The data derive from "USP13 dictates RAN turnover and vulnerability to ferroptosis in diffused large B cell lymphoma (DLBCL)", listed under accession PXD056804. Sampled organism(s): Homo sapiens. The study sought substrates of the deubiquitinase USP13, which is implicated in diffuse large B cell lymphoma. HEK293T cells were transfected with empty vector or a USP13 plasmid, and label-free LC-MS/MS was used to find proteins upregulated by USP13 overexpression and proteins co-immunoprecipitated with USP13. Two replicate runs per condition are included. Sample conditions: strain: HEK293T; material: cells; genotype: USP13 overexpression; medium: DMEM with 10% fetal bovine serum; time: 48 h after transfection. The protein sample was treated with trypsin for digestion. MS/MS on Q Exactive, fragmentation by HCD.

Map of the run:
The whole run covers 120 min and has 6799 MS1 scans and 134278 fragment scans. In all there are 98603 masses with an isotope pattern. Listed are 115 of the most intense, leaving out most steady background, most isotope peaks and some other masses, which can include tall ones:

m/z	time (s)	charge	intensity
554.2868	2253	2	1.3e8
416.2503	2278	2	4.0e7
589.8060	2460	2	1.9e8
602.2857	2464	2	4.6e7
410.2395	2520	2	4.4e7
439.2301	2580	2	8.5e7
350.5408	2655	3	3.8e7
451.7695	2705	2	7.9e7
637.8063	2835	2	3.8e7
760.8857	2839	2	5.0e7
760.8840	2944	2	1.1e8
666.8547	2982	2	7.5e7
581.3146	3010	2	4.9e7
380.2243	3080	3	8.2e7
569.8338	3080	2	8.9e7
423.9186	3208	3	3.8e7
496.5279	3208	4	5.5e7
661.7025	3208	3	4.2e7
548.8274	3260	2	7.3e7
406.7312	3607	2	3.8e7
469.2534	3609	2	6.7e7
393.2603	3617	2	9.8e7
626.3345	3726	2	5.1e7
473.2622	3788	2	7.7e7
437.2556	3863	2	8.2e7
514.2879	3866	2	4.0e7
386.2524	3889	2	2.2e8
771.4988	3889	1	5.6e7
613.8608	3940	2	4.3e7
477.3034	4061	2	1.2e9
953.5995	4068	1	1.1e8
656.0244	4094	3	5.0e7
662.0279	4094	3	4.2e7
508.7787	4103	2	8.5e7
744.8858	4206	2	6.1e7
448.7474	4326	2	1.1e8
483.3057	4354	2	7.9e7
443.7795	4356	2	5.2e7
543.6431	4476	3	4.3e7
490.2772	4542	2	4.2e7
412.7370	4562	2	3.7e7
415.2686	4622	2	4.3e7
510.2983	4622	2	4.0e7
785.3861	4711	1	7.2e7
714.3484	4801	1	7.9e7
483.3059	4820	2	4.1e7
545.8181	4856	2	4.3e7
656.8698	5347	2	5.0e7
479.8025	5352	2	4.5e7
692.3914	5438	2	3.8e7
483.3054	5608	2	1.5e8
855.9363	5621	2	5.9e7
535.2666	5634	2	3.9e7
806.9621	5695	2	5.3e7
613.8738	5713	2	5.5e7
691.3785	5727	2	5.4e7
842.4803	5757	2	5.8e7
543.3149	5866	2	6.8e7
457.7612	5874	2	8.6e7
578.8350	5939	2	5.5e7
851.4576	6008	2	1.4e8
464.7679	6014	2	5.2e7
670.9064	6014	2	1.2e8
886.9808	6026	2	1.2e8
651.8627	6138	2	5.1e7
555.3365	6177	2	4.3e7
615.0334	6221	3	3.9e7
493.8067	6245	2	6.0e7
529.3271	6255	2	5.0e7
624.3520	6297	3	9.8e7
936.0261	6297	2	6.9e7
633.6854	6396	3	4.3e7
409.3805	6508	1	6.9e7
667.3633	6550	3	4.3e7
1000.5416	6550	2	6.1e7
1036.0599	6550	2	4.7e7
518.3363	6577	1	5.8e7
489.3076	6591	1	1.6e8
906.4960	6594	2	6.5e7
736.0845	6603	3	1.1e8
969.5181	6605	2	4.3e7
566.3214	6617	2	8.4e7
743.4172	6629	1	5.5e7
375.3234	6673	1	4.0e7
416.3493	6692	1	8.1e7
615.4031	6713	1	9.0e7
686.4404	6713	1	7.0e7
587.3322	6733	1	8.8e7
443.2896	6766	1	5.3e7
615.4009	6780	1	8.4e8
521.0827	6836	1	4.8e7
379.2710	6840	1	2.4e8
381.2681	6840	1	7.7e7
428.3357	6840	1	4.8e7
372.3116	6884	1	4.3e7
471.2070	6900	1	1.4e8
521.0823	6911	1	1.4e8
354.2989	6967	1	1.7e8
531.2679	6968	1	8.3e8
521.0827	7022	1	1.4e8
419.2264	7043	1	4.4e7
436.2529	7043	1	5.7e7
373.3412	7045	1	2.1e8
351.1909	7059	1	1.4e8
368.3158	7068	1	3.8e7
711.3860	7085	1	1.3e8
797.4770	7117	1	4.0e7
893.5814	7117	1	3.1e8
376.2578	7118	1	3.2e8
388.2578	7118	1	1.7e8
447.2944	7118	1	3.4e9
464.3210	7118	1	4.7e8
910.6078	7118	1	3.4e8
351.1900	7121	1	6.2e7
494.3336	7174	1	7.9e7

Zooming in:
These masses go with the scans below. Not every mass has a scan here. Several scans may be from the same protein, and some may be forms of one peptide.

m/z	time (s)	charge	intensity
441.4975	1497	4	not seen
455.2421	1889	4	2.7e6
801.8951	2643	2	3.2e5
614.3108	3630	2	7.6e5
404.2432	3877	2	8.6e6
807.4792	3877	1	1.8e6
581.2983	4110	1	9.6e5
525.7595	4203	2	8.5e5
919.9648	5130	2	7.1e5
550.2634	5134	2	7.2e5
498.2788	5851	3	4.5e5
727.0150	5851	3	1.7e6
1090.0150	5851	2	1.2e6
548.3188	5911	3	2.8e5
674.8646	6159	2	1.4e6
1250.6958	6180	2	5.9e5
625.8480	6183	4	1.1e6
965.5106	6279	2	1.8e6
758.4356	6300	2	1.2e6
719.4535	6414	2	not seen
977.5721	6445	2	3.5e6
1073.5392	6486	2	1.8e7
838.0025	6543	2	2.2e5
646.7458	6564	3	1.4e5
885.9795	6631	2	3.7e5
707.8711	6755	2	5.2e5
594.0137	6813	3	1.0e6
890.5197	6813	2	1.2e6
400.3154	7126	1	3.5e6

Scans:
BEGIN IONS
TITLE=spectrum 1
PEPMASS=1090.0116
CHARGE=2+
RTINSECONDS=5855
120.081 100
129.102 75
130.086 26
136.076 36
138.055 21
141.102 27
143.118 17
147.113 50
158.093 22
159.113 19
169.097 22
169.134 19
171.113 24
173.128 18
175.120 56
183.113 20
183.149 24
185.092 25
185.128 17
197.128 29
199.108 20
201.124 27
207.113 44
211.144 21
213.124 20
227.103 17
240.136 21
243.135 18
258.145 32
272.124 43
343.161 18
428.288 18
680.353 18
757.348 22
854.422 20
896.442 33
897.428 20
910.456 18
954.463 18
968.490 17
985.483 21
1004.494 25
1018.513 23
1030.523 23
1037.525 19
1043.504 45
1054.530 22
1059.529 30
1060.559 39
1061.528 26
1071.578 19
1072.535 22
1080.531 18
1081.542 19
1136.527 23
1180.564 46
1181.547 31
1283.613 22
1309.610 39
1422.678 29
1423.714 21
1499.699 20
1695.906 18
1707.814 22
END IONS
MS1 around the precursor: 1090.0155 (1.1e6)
What each peak is: 147.113 y1 +K, 680.353 y6, 896.442 y8 +SQ[Deamidated], 1043.504 y9 +F, 1180.564 y10 +H, 1309.610 y11 +E, 1422.678 y12 +I, 1707.814 y15 +GDL, 854.422 y15++, 954.463 y17++ +AE, 272.124 b3 +GDV, 343.161 b4 +A, 757.348 b8, 1136.527 b11 +IEH, 1283.613 b12 +F, 129.102 y1-H2O, 130.086 y1-NH3, 258.145 y2-H2O, 120.081 Imm-F
Plausible peptides:
  GDVAEGDLIEHFSQ[Deamidated]FGTVEK: 0.95

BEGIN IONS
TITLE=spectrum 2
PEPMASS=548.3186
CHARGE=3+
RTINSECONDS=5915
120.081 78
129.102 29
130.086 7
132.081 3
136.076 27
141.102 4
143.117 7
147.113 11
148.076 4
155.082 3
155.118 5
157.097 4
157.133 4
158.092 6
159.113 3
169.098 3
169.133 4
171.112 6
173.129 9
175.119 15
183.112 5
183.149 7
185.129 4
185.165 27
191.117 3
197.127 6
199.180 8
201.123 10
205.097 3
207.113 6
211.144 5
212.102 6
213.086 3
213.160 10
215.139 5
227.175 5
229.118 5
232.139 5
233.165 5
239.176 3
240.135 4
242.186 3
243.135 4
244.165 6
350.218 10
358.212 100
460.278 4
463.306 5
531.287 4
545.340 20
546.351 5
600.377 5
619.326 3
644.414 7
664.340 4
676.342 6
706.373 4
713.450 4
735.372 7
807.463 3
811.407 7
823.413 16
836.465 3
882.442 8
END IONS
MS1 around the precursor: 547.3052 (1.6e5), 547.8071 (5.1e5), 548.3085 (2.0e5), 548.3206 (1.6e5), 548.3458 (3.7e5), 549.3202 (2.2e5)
What each peak is: 175.119 y1 +R, 545.340 y5, 644.414 y6 +V, 213.160 b2 +VL, 350.218 b3 +H, 463.306 b4 +I, 836.465 b7 +PEF, 158.092 y1-NH3, 185.165 a2, 120.081 Imm-F, 136.076 Imm-Y
Plausible peptides:
  VLHIPEFYVGSILR: 0.99

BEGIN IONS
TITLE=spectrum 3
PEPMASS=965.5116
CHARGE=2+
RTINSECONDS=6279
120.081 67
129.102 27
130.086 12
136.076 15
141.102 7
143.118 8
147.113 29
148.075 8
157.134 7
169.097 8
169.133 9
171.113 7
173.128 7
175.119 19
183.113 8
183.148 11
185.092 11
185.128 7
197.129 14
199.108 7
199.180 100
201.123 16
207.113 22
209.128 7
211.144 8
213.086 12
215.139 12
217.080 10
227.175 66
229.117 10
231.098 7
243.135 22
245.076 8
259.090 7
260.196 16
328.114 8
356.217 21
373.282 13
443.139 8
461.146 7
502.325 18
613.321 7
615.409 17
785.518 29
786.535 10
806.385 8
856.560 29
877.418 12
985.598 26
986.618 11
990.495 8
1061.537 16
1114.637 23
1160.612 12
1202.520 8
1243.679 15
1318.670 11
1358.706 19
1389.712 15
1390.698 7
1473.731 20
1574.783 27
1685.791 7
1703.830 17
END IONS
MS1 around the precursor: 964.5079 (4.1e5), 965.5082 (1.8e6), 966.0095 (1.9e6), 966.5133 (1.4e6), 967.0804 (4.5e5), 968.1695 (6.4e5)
What each peak is: 147.113 y1 +K, 260.196 y2 +L, 373.282 y3 +L, 502.325 y4 +E, 615.409 y5 +L, 785.518 y7 +GL, 856.560 y8 +A, 985.598 y9 +E, 1114.637 y10 +E, 1243.679 y11 +E, 1358.706 y12 +D, 1473.731 y13 +D, 1574.783 y14 +T, 1703.830 y15 +Q[Deamidated], 227.175 b2 +LL, 356.217 b3 +Q[Deamidated], 1202.520 b11, 129.102 y1-H2O, 130.086 y1-NH3, 199.180 a2, 143.118 int. GL-CO, 171.113 int. GL, 213.086 int. Q[Deamidated]T-H2O, 215.139 int. LQ[Deamidated]-CO, 231.098 int. Q[Deamidated]T, 243.135 int. LQ[Deamidated], 245.076 int. DE
Plausible peptides:
  LLQ[Deamidated]TDDEEEAGLLELLK: 0.80
  LLQTDDEEEAGLLELLK as its M+1 isotope: 0.15
A deamidated peptide is hard to tell from a heavier isotope of the unmodified one.

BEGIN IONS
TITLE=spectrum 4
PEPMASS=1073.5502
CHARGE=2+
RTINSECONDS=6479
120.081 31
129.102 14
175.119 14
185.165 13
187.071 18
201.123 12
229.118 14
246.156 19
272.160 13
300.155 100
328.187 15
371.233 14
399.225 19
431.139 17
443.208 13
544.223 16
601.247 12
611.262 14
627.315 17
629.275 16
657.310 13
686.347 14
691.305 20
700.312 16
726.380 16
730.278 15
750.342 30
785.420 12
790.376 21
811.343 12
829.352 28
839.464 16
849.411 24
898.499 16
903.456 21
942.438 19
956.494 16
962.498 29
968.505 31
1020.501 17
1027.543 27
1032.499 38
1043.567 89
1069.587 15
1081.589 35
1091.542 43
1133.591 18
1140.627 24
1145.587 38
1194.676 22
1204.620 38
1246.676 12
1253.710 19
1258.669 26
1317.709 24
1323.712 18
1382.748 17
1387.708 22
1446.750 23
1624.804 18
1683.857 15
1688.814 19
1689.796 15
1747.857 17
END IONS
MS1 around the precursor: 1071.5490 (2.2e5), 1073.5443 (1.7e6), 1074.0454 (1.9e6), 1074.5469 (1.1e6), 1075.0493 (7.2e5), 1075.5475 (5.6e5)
What each peak is: none
Plausible peptides: unknown

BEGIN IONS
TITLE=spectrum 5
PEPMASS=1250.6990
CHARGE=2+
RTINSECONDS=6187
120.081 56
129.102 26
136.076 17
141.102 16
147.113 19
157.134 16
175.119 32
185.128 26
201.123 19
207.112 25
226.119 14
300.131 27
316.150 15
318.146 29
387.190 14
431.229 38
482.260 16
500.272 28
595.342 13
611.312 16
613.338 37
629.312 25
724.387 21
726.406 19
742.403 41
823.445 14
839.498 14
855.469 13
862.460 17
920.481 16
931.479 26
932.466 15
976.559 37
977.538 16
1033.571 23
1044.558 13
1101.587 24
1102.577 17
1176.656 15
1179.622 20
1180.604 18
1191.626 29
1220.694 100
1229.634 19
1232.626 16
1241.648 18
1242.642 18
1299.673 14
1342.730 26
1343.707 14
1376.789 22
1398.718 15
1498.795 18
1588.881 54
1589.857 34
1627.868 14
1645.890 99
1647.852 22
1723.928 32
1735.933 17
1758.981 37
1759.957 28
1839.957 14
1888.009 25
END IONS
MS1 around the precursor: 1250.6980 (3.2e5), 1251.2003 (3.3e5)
What each peak is: 147.113 y1 +K, 613.338 y5, 726.406 y6 +I, 839.498 y7 +L, 976.559 y8 +H, 1176.656 y10 +TV, 1376.789 y12 +SL, 1588.881 y14 +PD, 1645.890 y15 +G, 823.445 y15++, 1758.981 y16 +L, 1044.558 y19++ +SLQ[Deamidated], 185.128 b2 +AL, 500.272 b5 +LDS, 742.403 b7 +LQ[Deamidated], 855.469 b8 +L, 1888.009 b18, 129.102 y1-H2O, 1627.868 y15-H2O, 482.260 b5-H2O, 595.342 b6-H2O, 724.387 b7-H2O, 157.134 a2, 316.150 int. LDS
Plausible peptides:
  ALLDSLQ[Deamidated]LGPDSLTVHLIHEVTK: 0.95

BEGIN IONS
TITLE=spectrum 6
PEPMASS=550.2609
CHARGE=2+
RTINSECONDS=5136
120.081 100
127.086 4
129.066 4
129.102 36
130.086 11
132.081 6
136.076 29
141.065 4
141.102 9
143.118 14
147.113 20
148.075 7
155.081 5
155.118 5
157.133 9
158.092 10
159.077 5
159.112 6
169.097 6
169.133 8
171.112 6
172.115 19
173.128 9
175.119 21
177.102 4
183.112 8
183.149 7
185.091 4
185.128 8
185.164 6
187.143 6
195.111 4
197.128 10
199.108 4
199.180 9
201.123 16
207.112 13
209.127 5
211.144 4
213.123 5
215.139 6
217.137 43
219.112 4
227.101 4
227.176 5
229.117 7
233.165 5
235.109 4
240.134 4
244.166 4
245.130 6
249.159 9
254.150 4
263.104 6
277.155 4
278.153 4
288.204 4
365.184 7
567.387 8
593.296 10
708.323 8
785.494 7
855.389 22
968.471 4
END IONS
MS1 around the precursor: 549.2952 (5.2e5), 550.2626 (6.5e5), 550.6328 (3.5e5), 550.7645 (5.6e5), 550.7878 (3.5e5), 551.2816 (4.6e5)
What each peak is: 147.113 y1 +K, 278.153 y2 +M, 365.184 y3 +S, 593.296 y5 +VE, 708.323 y6 +D, 855.389 y7 +F, 968.471 y8 +I, 245.130 b2 +MI, 129.102 y1-H2O, 130.086 y1-NH3, 217.137 a2, 120.081 Imm-F
Plausible peptides:
  MIFDVESMK: 0.99

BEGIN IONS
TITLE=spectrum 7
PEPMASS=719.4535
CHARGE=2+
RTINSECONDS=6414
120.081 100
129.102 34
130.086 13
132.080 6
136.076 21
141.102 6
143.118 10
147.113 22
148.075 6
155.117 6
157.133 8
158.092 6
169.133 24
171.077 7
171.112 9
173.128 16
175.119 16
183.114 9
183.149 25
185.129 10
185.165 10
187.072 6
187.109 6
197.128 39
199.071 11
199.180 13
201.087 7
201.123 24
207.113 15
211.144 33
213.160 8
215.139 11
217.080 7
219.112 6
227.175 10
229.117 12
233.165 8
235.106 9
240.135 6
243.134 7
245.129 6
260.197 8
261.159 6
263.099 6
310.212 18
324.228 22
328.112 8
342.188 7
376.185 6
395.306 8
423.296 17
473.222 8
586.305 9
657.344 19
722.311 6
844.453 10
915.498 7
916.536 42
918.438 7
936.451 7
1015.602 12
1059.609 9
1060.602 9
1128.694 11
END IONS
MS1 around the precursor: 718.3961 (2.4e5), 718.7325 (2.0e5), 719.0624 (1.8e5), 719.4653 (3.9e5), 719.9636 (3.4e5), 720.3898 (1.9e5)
What each peak is: 147.113 y1 +K, 260.197 y2 +I, 916.536 y8, 1015.602 y9 +V, 1128.694 y10 +I, 197.128 b2 +VP, 310.212 b3 +I, 423.296 b4 +I, 129.102 y1-H2O, 130.086 y1-NH3, 169.133 a2, 324.228 int. PII, 473.222 int. PIMM, 586.305 int. PIMML, 657.344 int. PIMMLA
Plausible peptides:
  VPIIVPIMMLAIK: 0.99

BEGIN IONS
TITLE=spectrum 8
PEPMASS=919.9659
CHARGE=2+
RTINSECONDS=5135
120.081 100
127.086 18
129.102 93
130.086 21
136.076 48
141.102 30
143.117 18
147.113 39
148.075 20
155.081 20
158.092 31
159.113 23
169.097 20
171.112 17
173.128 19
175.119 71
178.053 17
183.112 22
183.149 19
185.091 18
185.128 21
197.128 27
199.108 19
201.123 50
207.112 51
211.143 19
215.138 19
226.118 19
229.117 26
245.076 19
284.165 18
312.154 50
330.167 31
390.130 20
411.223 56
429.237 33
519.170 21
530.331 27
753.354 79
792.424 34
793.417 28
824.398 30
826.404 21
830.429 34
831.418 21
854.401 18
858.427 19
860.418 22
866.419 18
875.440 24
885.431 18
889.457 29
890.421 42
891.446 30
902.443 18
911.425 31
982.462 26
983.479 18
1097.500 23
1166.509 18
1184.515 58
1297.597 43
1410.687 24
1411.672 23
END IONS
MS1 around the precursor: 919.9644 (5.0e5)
What each peak is: 147.113 y1 +K, 753.354 y7, 824.398 y8 +A, 911.425 y9 +S, 982.462 y10 +A, 1097.500 y11 +D, 1184.515 y12 +S, 1297.597 y13 +L, 1410.687 y14 +I, 229.117 b2 +N[Deamidated]L, 330.167 b3 +T, 429.237 b4 +V, 129.102 y1-H2O, 130.086 y1-NH3, 1166.509 y12-H2O, 312.154 b3-H2O, 411.223 b4-H2O, 201.123 a2, 226.118 int. APG
Plausible peptides:
  N[Deamidated]LTVILSDASAPGEGEHK: 0.98

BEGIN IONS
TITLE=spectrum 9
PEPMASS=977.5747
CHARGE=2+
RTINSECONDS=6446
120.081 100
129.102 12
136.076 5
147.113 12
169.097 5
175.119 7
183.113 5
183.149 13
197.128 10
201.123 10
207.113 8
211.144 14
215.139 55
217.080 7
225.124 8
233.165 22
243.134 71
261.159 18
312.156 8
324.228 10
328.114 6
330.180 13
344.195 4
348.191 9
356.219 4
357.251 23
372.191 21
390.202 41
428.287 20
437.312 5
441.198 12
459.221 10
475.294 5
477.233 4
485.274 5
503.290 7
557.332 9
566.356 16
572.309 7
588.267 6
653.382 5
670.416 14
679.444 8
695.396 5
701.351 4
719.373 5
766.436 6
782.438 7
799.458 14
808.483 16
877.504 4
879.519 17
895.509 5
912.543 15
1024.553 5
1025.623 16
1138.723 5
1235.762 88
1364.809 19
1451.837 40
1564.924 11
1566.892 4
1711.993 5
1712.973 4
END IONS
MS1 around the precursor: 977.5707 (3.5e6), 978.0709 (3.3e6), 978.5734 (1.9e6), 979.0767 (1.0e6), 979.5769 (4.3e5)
What each peak is: 147.113 y1 +K, 357.251 y3 +PL, 428.287 y4 +A, 557.332 y5 +E, 670.416 y6 +L, 799.458 y7 +E, 912.543 y8 +L, 1025.623 y9 +L, 1138.723 y10 +I, 1235.762 y11 +P, 1364.809 y12 +Q[Deamidated], 1451.837 y13 +S, 1564.924 y14 +L, 1711.993 y15 +F, 243.134 b2 +EI, 390.202 b3 +F, 503.290 b4 +L, 719.373 b6 +SQ[Deamidated], 129.102 y1-H2O, 653.382 y6-NH3, 782.438 y7-NH3, 895.509 y8-NH3, 225.124 b2-H2O, 372.191 b3-H2O, 485.274 b4-H2O, 572.309 b5-H2O, 701.351 b6-H2O, 215.139 a2, 475.294 a4, 169.097 int. AP, 183.113 int. LS-H2O, 183.149 int. PI-CO, 201.123 int. LS, 211.144 int. PI, 217.080 int. SQ[Deamidated], 233.165 int. IF-CO, 261.159 int. IF, 324.228 int. PIL, 330.180 int. FLS-H2O, 348.191 int. FLS, 356.219 int. LLE, 437.312 int. PILL, 477.233 int. FLSQ[Deamidated], 566.356 int. PILLE, 679.444 int. PILLEL, 120.081 Imm-F
Plausible peptides:
  EIFLSQ[Deamidated]PILLELEAPLK: 0.99

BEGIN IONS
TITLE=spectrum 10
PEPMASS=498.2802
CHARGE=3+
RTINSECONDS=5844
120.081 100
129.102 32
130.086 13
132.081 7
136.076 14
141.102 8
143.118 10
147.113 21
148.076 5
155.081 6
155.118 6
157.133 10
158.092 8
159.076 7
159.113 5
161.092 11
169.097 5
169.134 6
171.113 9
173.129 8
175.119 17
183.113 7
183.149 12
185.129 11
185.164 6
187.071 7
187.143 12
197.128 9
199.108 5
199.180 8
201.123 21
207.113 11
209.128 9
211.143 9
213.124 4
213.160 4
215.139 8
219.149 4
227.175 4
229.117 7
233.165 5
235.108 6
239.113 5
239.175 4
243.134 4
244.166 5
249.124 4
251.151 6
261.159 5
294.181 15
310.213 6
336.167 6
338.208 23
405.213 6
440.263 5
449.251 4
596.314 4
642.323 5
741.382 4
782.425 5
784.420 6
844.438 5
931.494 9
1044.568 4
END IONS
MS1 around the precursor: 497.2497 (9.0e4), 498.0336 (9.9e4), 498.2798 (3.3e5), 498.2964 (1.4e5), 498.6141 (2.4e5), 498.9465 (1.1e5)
What each peak is: 147.113 y1 +K, 294.181 y2 +F, 784.420 y6, 931.494 y7 +F, 1044.568 y8 +L, 211.143 b2 +IP, 449.251 b4 +TH, 129.102 y1-H2O, 130.086 y1-NH3, 405.213 y3-H2O, 183.149 a2, 336.167 int. PTH, 120.081 Imm-F
Plausible peptides:
  IPTHLFTFIQ[Deamidated]FK: 0.90

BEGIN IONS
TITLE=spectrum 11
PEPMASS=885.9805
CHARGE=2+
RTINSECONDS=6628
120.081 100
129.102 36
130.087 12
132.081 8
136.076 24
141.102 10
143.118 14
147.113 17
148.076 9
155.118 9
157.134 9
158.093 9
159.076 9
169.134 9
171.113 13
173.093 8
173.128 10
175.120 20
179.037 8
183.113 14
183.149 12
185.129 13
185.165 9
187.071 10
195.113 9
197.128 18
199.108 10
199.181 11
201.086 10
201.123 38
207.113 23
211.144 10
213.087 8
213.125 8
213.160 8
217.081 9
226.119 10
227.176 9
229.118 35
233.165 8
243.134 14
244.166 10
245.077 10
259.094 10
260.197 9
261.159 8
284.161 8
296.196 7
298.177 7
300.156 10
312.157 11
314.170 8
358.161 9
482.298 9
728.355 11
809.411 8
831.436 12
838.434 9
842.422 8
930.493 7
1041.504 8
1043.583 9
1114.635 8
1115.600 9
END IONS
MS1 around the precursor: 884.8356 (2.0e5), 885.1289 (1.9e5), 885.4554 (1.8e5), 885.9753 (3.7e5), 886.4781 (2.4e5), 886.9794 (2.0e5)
What each peak is: 260.197 y2 +KL, 831.436 y7, 1043.583 y9 +LV, 1114.635 y10 +A, 229.118 b2 +DL, 300.156 b3 +A, 728.355 b7, 201.123 a2
Plausible peptides:
  DLADELALVDVIEDKL: 0.55
  other: 0.45

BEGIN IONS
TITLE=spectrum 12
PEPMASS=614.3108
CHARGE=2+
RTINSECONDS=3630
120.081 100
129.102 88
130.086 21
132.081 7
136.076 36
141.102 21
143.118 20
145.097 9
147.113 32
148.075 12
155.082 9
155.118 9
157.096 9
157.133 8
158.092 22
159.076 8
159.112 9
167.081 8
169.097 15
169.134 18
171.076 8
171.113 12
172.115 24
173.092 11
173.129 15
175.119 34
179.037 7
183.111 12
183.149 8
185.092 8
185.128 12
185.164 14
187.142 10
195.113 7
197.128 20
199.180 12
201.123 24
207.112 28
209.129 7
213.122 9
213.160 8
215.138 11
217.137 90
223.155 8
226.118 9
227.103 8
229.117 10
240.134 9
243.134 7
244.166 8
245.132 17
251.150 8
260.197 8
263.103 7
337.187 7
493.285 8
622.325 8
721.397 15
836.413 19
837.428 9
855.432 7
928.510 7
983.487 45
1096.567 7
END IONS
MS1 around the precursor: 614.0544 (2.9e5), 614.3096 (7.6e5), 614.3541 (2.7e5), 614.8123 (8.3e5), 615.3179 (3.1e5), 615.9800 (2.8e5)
Against scan 6, the neutral mass is about 128.10 Da heavier. Recurring here: that scan's b2 and y1. Moved by the same mass: scan 6's y3 to 493.285 (y4 here), y5 to 721.397 (y6 here), y6 to 836.413 (y7 here), y7 to 983.487 (y8 here), y8 to 1096.567 (y9 here).
What each peak is: 147.113 y1 +K, 493.285 y4 +SMK, 622.325 y5 +E, 721.397 y6 +V, 836.413 y7 +D, 983.487 y8 +F, 1096.567 y9 +I, 245.132 b2 +MI, 129.102 y1-H2O, 130.086 y1-NH3, 217.137 a2, 120.081 Imm-F
Plausible peptides:
  MIFDVESMKK: 0.99

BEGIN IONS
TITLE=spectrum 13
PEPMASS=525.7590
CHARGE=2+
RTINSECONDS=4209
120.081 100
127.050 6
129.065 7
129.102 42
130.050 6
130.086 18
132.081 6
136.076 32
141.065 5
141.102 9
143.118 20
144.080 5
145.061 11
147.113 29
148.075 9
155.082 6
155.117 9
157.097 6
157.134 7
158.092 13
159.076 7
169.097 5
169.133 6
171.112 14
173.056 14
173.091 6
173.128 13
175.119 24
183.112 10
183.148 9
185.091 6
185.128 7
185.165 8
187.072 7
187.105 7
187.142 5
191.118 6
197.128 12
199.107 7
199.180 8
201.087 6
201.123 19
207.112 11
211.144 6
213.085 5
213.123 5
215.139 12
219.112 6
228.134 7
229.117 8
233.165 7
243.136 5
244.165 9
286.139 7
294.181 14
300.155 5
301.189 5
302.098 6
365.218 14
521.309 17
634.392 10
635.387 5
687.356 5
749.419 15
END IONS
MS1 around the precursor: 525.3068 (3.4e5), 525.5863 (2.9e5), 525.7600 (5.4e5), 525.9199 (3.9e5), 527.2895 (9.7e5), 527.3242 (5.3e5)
What each peak is: 147.113 y1 +K, 294.181 y2 +F, 365.218 y3 +A, 521.309 y5 +GV, 634.392 y6 +L, 749.419 y7 +D, 173.056 b2 +N[Deamidated]G, 302.098 b3 +Q[Deamidated], 129.102 y1-H2O, 130.086 y1-NH3, 145.061 a2, 228.134 int. GVA, 286.139 int. DLG, 120.081 Imm-F
Plausible peptides:
  N[Deamidated]GQ[Deamidated]DLGVAFK: 0.95

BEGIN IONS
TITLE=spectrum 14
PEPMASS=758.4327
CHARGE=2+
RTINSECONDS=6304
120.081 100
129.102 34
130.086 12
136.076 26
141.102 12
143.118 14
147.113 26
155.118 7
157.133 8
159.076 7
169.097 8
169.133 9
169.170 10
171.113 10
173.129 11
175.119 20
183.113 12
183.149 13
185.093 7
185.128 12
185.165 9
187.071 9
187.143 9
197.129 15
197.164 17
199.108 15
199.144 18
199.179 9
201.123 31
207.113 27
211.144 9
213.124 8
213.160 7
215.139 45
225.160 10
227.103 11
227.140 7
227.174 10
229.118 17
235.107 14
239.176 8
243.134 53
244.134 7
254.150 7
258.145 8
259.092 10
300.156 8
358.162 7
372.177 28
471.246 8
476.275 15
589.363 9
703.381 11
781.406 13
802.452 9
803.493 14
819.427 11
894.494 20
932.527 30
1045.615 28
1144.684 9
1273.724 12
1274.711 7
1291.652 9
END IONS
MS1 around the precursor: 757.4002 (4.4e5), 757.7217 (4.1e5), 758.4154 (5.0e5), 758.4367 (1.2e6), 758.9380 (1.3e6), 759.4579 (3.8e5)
What each peak is: 147.113 y1 +K, 476.275 y4 +SLE, 803.493 y7 +TLL, 932.527 y8 +E, 1045.615 y9 +I, 1144.684 y10 +V, 1273.724 y11 +E, 243.134 b2 +LQ[Deamidated], 372.177 b3 +E, 471.246 b4 +V, 129.102 y1-H2O, 130.086 y1-NH3, 258.145 y2-H2O, 215.139 a2, 358.162 int. Q[Deamidated]EV
Plausible peptides:
  LQ[Deamidated]EVIETLLSLEK: 0.98

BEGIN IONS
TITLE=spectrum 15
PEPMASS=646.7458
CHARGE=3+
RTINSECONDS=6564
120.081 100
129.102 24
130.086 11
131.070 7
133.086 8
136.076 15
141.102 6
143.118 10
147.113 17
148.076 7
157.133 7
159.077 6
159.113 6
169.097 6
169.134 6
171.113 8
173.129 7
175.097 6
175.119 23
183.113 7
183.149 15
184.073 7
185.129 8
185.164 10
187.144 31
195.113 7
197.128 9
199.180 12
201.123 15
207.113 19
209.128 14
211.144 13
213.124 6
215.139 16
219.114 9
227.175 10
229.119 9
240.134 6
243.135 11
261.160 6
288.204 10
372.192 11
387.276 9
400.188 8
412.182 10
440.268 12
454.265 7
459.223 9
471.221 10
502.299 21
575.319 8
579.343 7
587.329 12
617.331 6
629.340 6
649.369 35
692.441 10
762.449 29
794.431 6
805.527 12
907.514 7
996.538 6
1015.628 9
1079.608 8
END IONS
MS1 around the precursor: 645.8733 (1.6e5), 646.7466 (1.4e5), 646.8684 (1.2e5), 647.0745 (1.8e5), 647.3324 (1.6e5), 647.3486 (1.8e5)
What each peak is: 147.113 y1 +K, 579.343 y5, 692.441 y6 +L, 805.527 y7 +L, 211.144 b2 +IP, 794.431 b8, 907.514 b9 +L, 454.265 b9++, 129.102 y1-H2O, 130.086 y1-NH3, 201.123 y2-NH3, 502.299 b10-NH3++, 183.149 a2, 120.081 Imm-F
Plausible peptides:
  IPPDTKAALLLLLTFLAK: 0.90

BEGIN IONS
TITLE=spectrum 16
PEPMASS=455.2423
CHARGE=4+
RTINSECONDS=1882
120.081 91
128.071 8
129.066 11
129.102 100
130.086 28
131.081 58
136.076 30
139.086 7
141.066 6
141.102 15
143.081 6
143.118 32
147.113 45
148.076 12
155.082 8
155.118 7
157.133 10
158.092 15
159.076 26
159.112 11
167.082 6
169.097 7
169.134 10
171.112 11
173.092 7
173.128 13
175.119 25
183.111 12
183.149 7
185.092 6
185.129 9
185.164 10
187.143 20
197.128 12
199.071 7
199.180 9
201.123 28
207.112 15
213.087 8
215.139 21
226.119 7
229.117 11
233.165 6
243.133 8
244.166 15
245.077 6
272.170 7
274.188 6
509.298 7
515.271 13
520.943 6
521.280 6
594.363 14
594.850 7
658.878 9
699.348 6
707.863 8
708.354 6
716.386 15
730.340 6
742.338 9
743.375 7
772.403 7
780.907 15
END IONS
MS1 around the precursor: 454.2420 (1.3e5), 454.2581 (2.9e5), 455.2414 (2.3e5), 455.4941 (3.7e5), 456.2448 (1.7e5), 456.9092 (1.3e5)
What each peak is: 147.113 y1 +K, 509.298 y9++, 658.878 y12++ +EGL, 716.386 y13++ +D, 780.907 y14++ +E, 520.943 y14+++, 159.076 b2 +SA, 129.102 y1-H2O, 130.086 y1-NH3, 772.403 y14-NH3++, 141.066 b2-H2O, 131.081 a2, 521.280 y14+++ iso1
Plausible peptides:
  SAVEDEGLKGK[Trimethyl]ISEADK: 0.20
  SAVEDEGLK[Trimethyl]GKISEADK: 0.20
  other: 0.60
The peaks do not settle the modification site.

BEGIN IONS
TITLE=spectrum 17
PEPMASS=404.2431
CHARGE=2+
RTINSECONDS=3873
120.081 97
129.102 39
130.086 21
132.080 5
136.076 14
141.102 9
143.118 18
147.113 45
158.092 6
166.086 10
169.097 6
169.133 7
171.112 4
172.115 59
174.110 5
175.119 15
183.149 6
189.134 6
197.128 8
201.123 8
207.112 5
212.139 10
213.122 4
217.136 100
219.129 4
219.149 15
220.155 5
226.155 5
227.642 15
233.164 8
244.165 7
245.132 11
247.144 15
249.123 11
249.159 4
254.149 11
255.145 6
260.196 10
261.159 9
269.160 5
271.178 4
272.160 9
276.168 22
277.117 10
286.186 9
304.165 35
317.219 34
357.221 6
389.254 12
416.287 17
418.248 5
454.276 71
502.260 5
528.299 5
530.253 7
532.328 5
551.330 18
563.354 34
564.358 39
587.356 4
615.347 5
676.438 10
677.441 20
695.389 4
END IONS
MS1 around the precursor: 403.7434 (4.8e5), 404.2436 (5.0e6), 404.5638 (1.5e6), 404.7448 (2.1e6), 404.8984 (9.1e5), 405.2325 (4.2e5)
What each peak is: 147.113 y1 +K, 260.196 y2 +I, 317.219 y3 +G, 416.287 y4 +V, 563.354 y5 +F, 676.438 y6 +I, 245.132 b2 +MI, 129.102 y1-H2O, 130.086 y1-NH3, 217.136 a2, 304.165 int. FVG, 120.081 Imm-F
Plausible peptides:
  MIFVGIK: 0.95

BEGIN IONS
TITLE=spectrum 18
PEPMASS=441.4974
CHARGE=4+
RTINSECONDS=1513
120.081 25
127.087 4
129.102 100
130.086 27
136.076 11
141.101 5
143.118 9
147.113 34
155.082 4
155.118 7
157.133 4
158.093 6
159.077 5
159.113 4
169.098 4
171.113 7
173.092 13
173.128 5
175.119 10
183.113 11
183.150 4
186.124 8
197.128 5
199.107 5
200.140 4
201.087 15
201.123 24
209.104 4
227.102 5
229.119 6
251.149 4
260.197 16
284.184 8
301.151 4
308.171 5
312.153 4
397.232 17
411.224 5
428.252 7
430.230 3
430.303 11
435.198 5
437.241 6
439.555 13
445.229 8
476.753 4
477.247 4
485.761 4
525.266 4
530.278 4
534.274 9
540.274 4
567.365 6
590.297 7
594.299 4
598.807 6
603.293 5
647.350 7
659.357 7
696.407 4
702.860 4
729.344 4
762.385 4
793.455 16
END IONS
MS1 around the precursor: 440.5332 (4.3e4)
What each peak is: 147.113 y1 +K, 260.197 y2 +L, 430.303 y4 +AV, 567.365 y5 +H, 284.184 y5++, 696.407 y6 +E, 793.455 y7 +P, 397.232 y7++, 200.140 b2 +KA, 428.252 b4 +EV, 485.761 b9++, 598.807 b11++ +PE, 445.229 b12+++ +H, 702.860 b13++ +A, 129.102 y1-H2O, 130.086 y1-NH3, 659.357 y12-H2O++, 183.113 b2-NH3, 312.153 b3-NH3, 411.224 b4-NH3, 476.753 b9-H2O++, 477.247 b9-NH3++, 590.297 b11-NH3++, 437.241 p-NH3++++, 301.151 int. GKD, 308.171 int. HAV, 435.198 int. PEHA, 647.350 int. PEHAVL
Plausible peptides:
  KAEVEGKDLPEHAVLK: 0.99

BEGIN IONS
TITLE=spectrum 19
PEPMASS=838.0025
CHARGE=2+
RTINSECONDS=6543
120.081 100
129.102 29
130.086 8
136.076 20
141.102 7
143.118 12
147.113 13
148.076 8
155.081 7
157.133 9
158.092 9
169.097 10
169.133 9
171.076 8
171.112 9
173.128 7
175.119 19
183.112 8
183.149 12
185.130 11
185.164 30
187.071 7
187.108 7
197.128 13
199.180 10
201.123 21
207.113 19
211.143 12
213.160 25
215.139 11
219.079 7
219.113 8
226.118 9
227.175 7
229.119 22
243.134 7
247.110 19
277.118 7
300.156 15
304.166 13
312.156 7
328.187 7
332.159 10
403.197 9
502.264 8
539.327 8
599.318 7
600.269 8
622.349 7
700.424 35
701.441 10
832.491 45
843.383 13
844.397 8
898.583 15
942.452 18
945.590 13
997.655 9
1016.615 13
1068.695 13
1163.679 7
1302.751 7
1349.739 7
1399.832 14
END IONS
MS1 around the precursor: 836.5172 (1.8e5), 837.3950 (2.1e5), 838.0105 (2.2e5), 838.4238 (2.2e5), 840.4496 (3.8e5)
What each peak is: 147.113 y1 +K, 622.349 y5, 832.491 y7 +PL, 945.590 y8 +L, 1016.615 y9 +A, 1163.679 y10 +F, 1349.739 y12 +DA, 213.160 b2 +LV, 129.102 y1-H2O, 130.086 y1-NH3, 185.164 a2, 300.156 int. LDA, 328.187 int. VLD, 120.081 Imm-F
Plausible peptides:
  LVLDAFALPLTNLFK: 0.99

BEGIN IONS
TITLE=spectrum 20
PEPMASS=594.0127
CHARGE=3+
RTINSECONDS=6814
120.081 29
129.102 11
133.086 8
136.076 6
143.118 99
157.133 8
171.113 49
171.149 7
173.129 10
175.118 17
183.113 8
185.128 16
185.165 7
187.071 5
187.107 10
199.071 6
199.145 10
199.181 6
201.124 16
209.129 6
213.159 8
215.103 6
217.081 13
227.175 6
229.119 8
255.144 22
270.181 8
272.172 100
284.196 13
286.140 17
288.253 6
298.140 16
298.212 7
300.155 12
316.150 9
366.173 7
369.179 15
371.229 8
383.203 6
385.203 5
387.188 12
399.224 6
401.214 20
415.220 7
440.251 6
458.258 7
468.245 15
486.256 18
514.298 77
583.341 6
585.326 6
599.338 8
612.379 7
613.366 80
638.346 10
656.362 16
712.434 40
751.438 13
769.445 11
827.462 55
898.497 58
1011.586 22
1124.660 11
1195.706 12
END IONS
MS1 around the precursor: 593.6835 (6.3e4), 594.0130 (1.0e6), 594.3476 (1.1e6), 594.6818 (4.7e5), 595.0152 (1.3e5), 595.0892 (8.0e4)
What each peak is: 175.118 y1 +R, 272.172 y2 +P, 401.214 y3 +Q[Deamidated], 514.298 y4 +L, 613.366 y5 +V, 712.434 y6 +V, 827.462 y7 +D, 898.497 y8 +A, 1011.586 y9 +L, 1124.660 y10 +L, 1195.706 y11 +A, 171.113 b2 +GL, 286.140 b3 +D, 387.188 b4 +T, 486.256 b5 +V, 585.326 b6 +V, 656.362 b7 +A, 769.445 b8 +L, 255.144 y2-NH3, 383.203 y3-H2O, 369.179 b4-H2O, 468.245 b5-H2O, 638.346 b7-H2O, 751.438 b8-H2O, 143.118 a2, 458.258 a5, 157.133 int. AL-CO, 171.149 int. VV-CO, 173.129 int. TV-CO, 183.113 int. TV-H2O, 185.128 int. AL, 185.165 int. VL-CO, 187.071 int. AD, 187.107 int. DV-CO, 199.071 int. DT-H2O, 199.145 int. VV, 199.181 int. LL-CO, 201.124 int. TV, 213.159 int. VL, 215.103 int. DV, 217.081 int. DT, 227.175 int. LL, 229.119 int. LD, 270.181 int. VVA, 284.196 int. VAL, 298.140 int. DTV-H2O, 298.212 int. ALL, 300.155 int. LAD, 316.150 int. DTV, 371.229 int. TVVA, 399.224 int. LADV, 415.220 int. DTVV
Plausible peptides:
  GLDTVVALLADVVLQ[Deamidated]PR: 0.99

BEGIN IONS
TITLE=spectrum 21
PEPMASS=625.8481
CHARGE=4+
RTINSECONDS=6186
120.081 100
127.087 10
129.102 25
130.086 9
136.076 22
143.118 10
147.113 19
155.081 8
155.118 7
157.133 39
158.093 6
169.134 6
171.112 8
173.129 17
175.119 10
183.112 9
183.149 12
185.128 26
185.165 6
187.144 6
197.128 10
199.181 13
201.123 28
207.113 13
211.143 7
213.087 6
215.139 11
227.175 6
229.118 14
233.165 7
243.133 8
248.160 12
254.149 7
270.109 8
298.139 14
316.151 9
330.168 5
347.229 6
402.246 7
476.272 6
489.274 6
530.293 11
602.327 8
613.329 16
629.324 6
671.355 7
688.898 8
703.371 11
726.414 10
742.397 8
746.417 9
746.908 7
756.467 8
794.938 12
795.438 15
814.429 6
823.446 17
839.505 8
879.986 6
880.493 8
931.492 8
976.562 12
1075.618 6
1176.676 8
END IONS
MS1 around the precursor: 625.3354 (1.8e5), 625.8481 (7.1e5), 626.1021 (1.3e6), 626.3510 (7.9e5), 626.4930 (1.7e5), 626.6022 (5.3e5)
The same neutral mass as scan 5, in a different charge state and at about the same time. The peaks in common include that scan's b7, y1, y5, y6, y7, y8, y10 and y15++.
What each peak is: 147.113 y1 +K, 248.160 y2 +T, 347.229 y3 +V, 476.272 y4 +E, 613.329 y5 +H, 726.414 y6 +I, 839.505 y7 +L, 976.562 y8 +H, 1075.618 y9 +V, 1176.676 y10 +T, 688.898 y12++ +SL, 746.417 y13++ +D, 794.938 y14++ +P, 530.293 y14+++, 823.446 y15++ +G, 879.986 y16++ +L, 185.128 b2 +AL, 742.397 b7, 129.102 y1-H2O, 130.086 y1-NH3, 157.133 a2, 270.109 int. GPD, 298.139 int. LDS-H2O, 316.151 int. LDS, 330.168 int. SLQ[Deamidated], 795.438 y14++ iso1, 880.493 y16++ iso1
Plausible peptides:
  ALLDSLQ[Deamidated]LGPDSLTVHLIHEVTK: 0.75
  ALLDSLQLGPDSLTVHLIHEVTK as its M+1 isotope: 0.15
A deamidated peptide is hard to tell from a heavier isotope of the unmodified one.

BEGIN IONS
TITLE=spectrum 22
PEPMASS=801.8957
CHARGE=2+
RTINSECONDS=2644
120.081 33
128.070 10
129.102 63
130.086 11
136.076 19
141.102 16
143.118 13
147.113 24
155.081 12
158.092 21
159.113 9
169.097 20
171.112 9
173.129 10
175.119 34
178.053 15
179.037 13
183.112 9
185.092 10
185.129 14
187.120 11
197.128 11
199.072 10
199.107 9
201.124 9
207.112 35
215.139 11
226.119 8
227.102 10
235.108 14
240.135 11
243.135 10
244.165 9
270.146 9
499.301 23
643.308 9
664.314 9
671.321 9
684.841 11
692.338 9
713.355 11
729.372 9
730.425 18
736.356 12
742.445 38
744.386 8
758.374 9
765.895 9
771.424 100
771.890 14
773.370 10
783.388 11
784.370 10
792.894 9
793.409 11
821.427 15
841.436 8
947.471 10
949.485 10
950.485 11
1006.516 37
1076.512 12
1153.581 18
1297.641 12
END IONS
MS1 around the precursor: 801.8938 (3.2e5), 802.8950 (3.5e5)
What each peak is: 175.119 y1 +R, 499.301 y5, 821.427 y9, 949.485 y11 +GA, 1006.516 y12 +G, 1153.581 y13 +F, 1297.641 y15 +GS, 684.841 y16++ +A, 758.374 y17++ +F, 235.108 b2 +SF, 158.092 y1-NH3, 207.112 a2, 792.894 p-H2O++, 226.119 int. APG, 120.081 Imm-F, 950.485 y11 iso1
Plausible peptides:
  SFAGSFGGAGGHAPGVAR: 0.99

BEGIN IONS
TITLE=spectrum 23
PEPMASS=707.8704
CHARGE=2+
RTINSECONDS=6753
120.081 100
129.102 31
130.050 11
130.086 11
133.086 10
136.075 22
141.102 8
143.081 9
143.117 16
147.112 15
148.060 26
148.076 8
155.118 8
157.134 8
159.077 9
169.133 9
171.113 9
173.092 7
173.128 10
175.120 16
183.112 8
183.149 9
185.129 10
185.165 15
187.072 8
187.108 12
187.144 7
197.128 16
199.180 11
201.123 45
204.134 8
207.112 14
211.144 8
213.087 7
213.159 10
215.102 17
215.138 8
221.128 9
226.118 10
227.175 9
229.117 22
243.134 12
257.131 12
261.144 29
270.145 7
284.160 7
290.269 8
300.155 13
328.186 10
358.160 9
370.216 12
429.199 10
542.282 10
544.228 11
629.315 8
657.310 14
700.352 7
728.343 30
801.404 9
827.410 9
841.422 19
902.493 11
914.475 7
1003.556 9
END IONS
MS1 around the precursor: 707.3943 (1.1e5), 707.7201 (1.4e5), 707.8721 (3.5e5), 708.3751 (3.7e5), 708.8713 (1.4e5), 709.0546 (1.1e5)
What each peak is: 148.060 y1 +E, 261.144 y2 +I, 229.117 b2 +DL, 300.155 b3 +A, 544.228 b5 +DE, 657.310 b6 +L, 728.343 b7 +A, 841.422 b8 +L, 130.050 y1-H2O, 243.134 y2-H2O, 201.123 a2, 629.315 a6, 700.352 a7, 328.186 int. LVD, 358.160 int. DEL, 429.199 int. LADE
Plausible peptides:
  DLADELALVDVIE: 0.99

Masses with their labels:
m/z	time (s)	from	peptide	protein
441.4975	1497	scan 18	KAEVEGKDLPEHAVLK	HNRNPU
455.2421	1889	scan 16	SAVEDEGLKGK[Trimethyl]ISEADK (only a guess)	HSPA1A, if the peptide is right
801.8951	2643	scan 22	SFAGSFGGAGGHAPGVAR	HNRNPM
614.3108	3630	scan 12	MIFDVESMKK	PARP1
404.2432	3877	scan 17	MIFVGIK	CYCS
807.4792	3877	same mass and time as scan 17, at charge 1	MIFVGIK	CYCS
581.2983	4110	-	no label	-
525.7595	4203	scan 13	N[Deamidated]GQ[Deamidated]DLGVAFK	HNRNPU
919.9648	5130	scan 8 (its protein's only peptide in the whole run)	N[Deamidated]LTVILSDASAPGEGEHK	XRN2 (rests on one peptide)
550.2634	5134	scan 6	MIFDVESMK	PARP1
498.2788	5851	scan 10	IPTHLFTFIQ[Deamidated]FK	RO60
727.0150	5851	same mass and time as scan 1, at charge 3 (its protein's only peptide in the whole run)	GDVAEGDLIEHFSQ[Deamidated]FGTVEK	HNRNPA0 (rests on one peptide)
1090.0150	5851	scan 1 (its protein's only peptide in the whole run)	GDVAEGDLIEHFSQ[Deamidated]FGTVEK	HNRNPA0 (rests on one peptide)
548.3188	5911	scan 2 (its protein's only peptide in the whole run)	VLHIPEFYVGSILR	MRPL19 (rests on one peptide)
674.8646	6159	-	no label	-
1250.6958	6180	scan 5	ALLDSLQ[Deamidated]LGPDSLTVHLIHEVTK	GANAB
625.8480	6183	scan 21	ALLDSLQ[Deamidated]LGPDSLTVHLIHEVTK (uncertain)	GANAB
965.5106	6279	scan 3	LLQ[Deamidated]TDDEEEAGLLELLK (uncertain)	CSE1L
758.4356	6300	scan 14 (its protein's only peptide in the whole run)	LQ[Deamidated]EVIETLLSLEK	PSMD12 (rests on one peptide)
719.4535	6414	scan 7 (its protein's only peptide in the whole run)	VPIIVPIMMLAIK	AP3B1 (or a close relative) (rests on one peptide)
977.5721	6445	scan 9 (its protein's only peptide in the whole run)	EIFLSQ[Deamidated]PILLELEAPLK	PPP1CA (or a close relative) (rests on one peptide)
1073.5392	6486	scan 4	no label	-
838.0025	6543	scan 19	LVLDAFALPLTNLFK	CSE1L
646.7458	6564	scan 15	IPPDTKAALLLLLTFLAK	IPO4
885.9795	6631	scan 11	DLADELALVDVIEDKL (uncertain)	LDHA, if the peptide is right
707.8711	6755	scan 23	DLADELALVDVIE	LDHA
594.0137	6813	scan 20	GLDTVVALLADVVLQ[Deamidated]PR	PMPCA
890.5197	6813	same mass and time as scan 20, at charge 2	GLDTVVALLADVVLQ[Deamidated]PR	PMPCA
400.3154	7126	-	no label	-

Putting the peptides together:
- Scans 3 and 19: 2 peptides of Exportin-2 (CSE1L, P55060). These scans cover residues 175-189 and 252-268 of its 971 residues.
- Scans 6 and 12: 2 peptides of Poly [ADP-ribose] polymerase 1 (PARP1, P09874). These scans cover residues 675-684 of its 1014 residues.
- Scans 13 and 18: 2 peptides of Heterogeneous nuclear ribonucleoprotein U (HNRNPU, Q00839). These scans cover residues 424-433 and 620-635 of its 825 residues.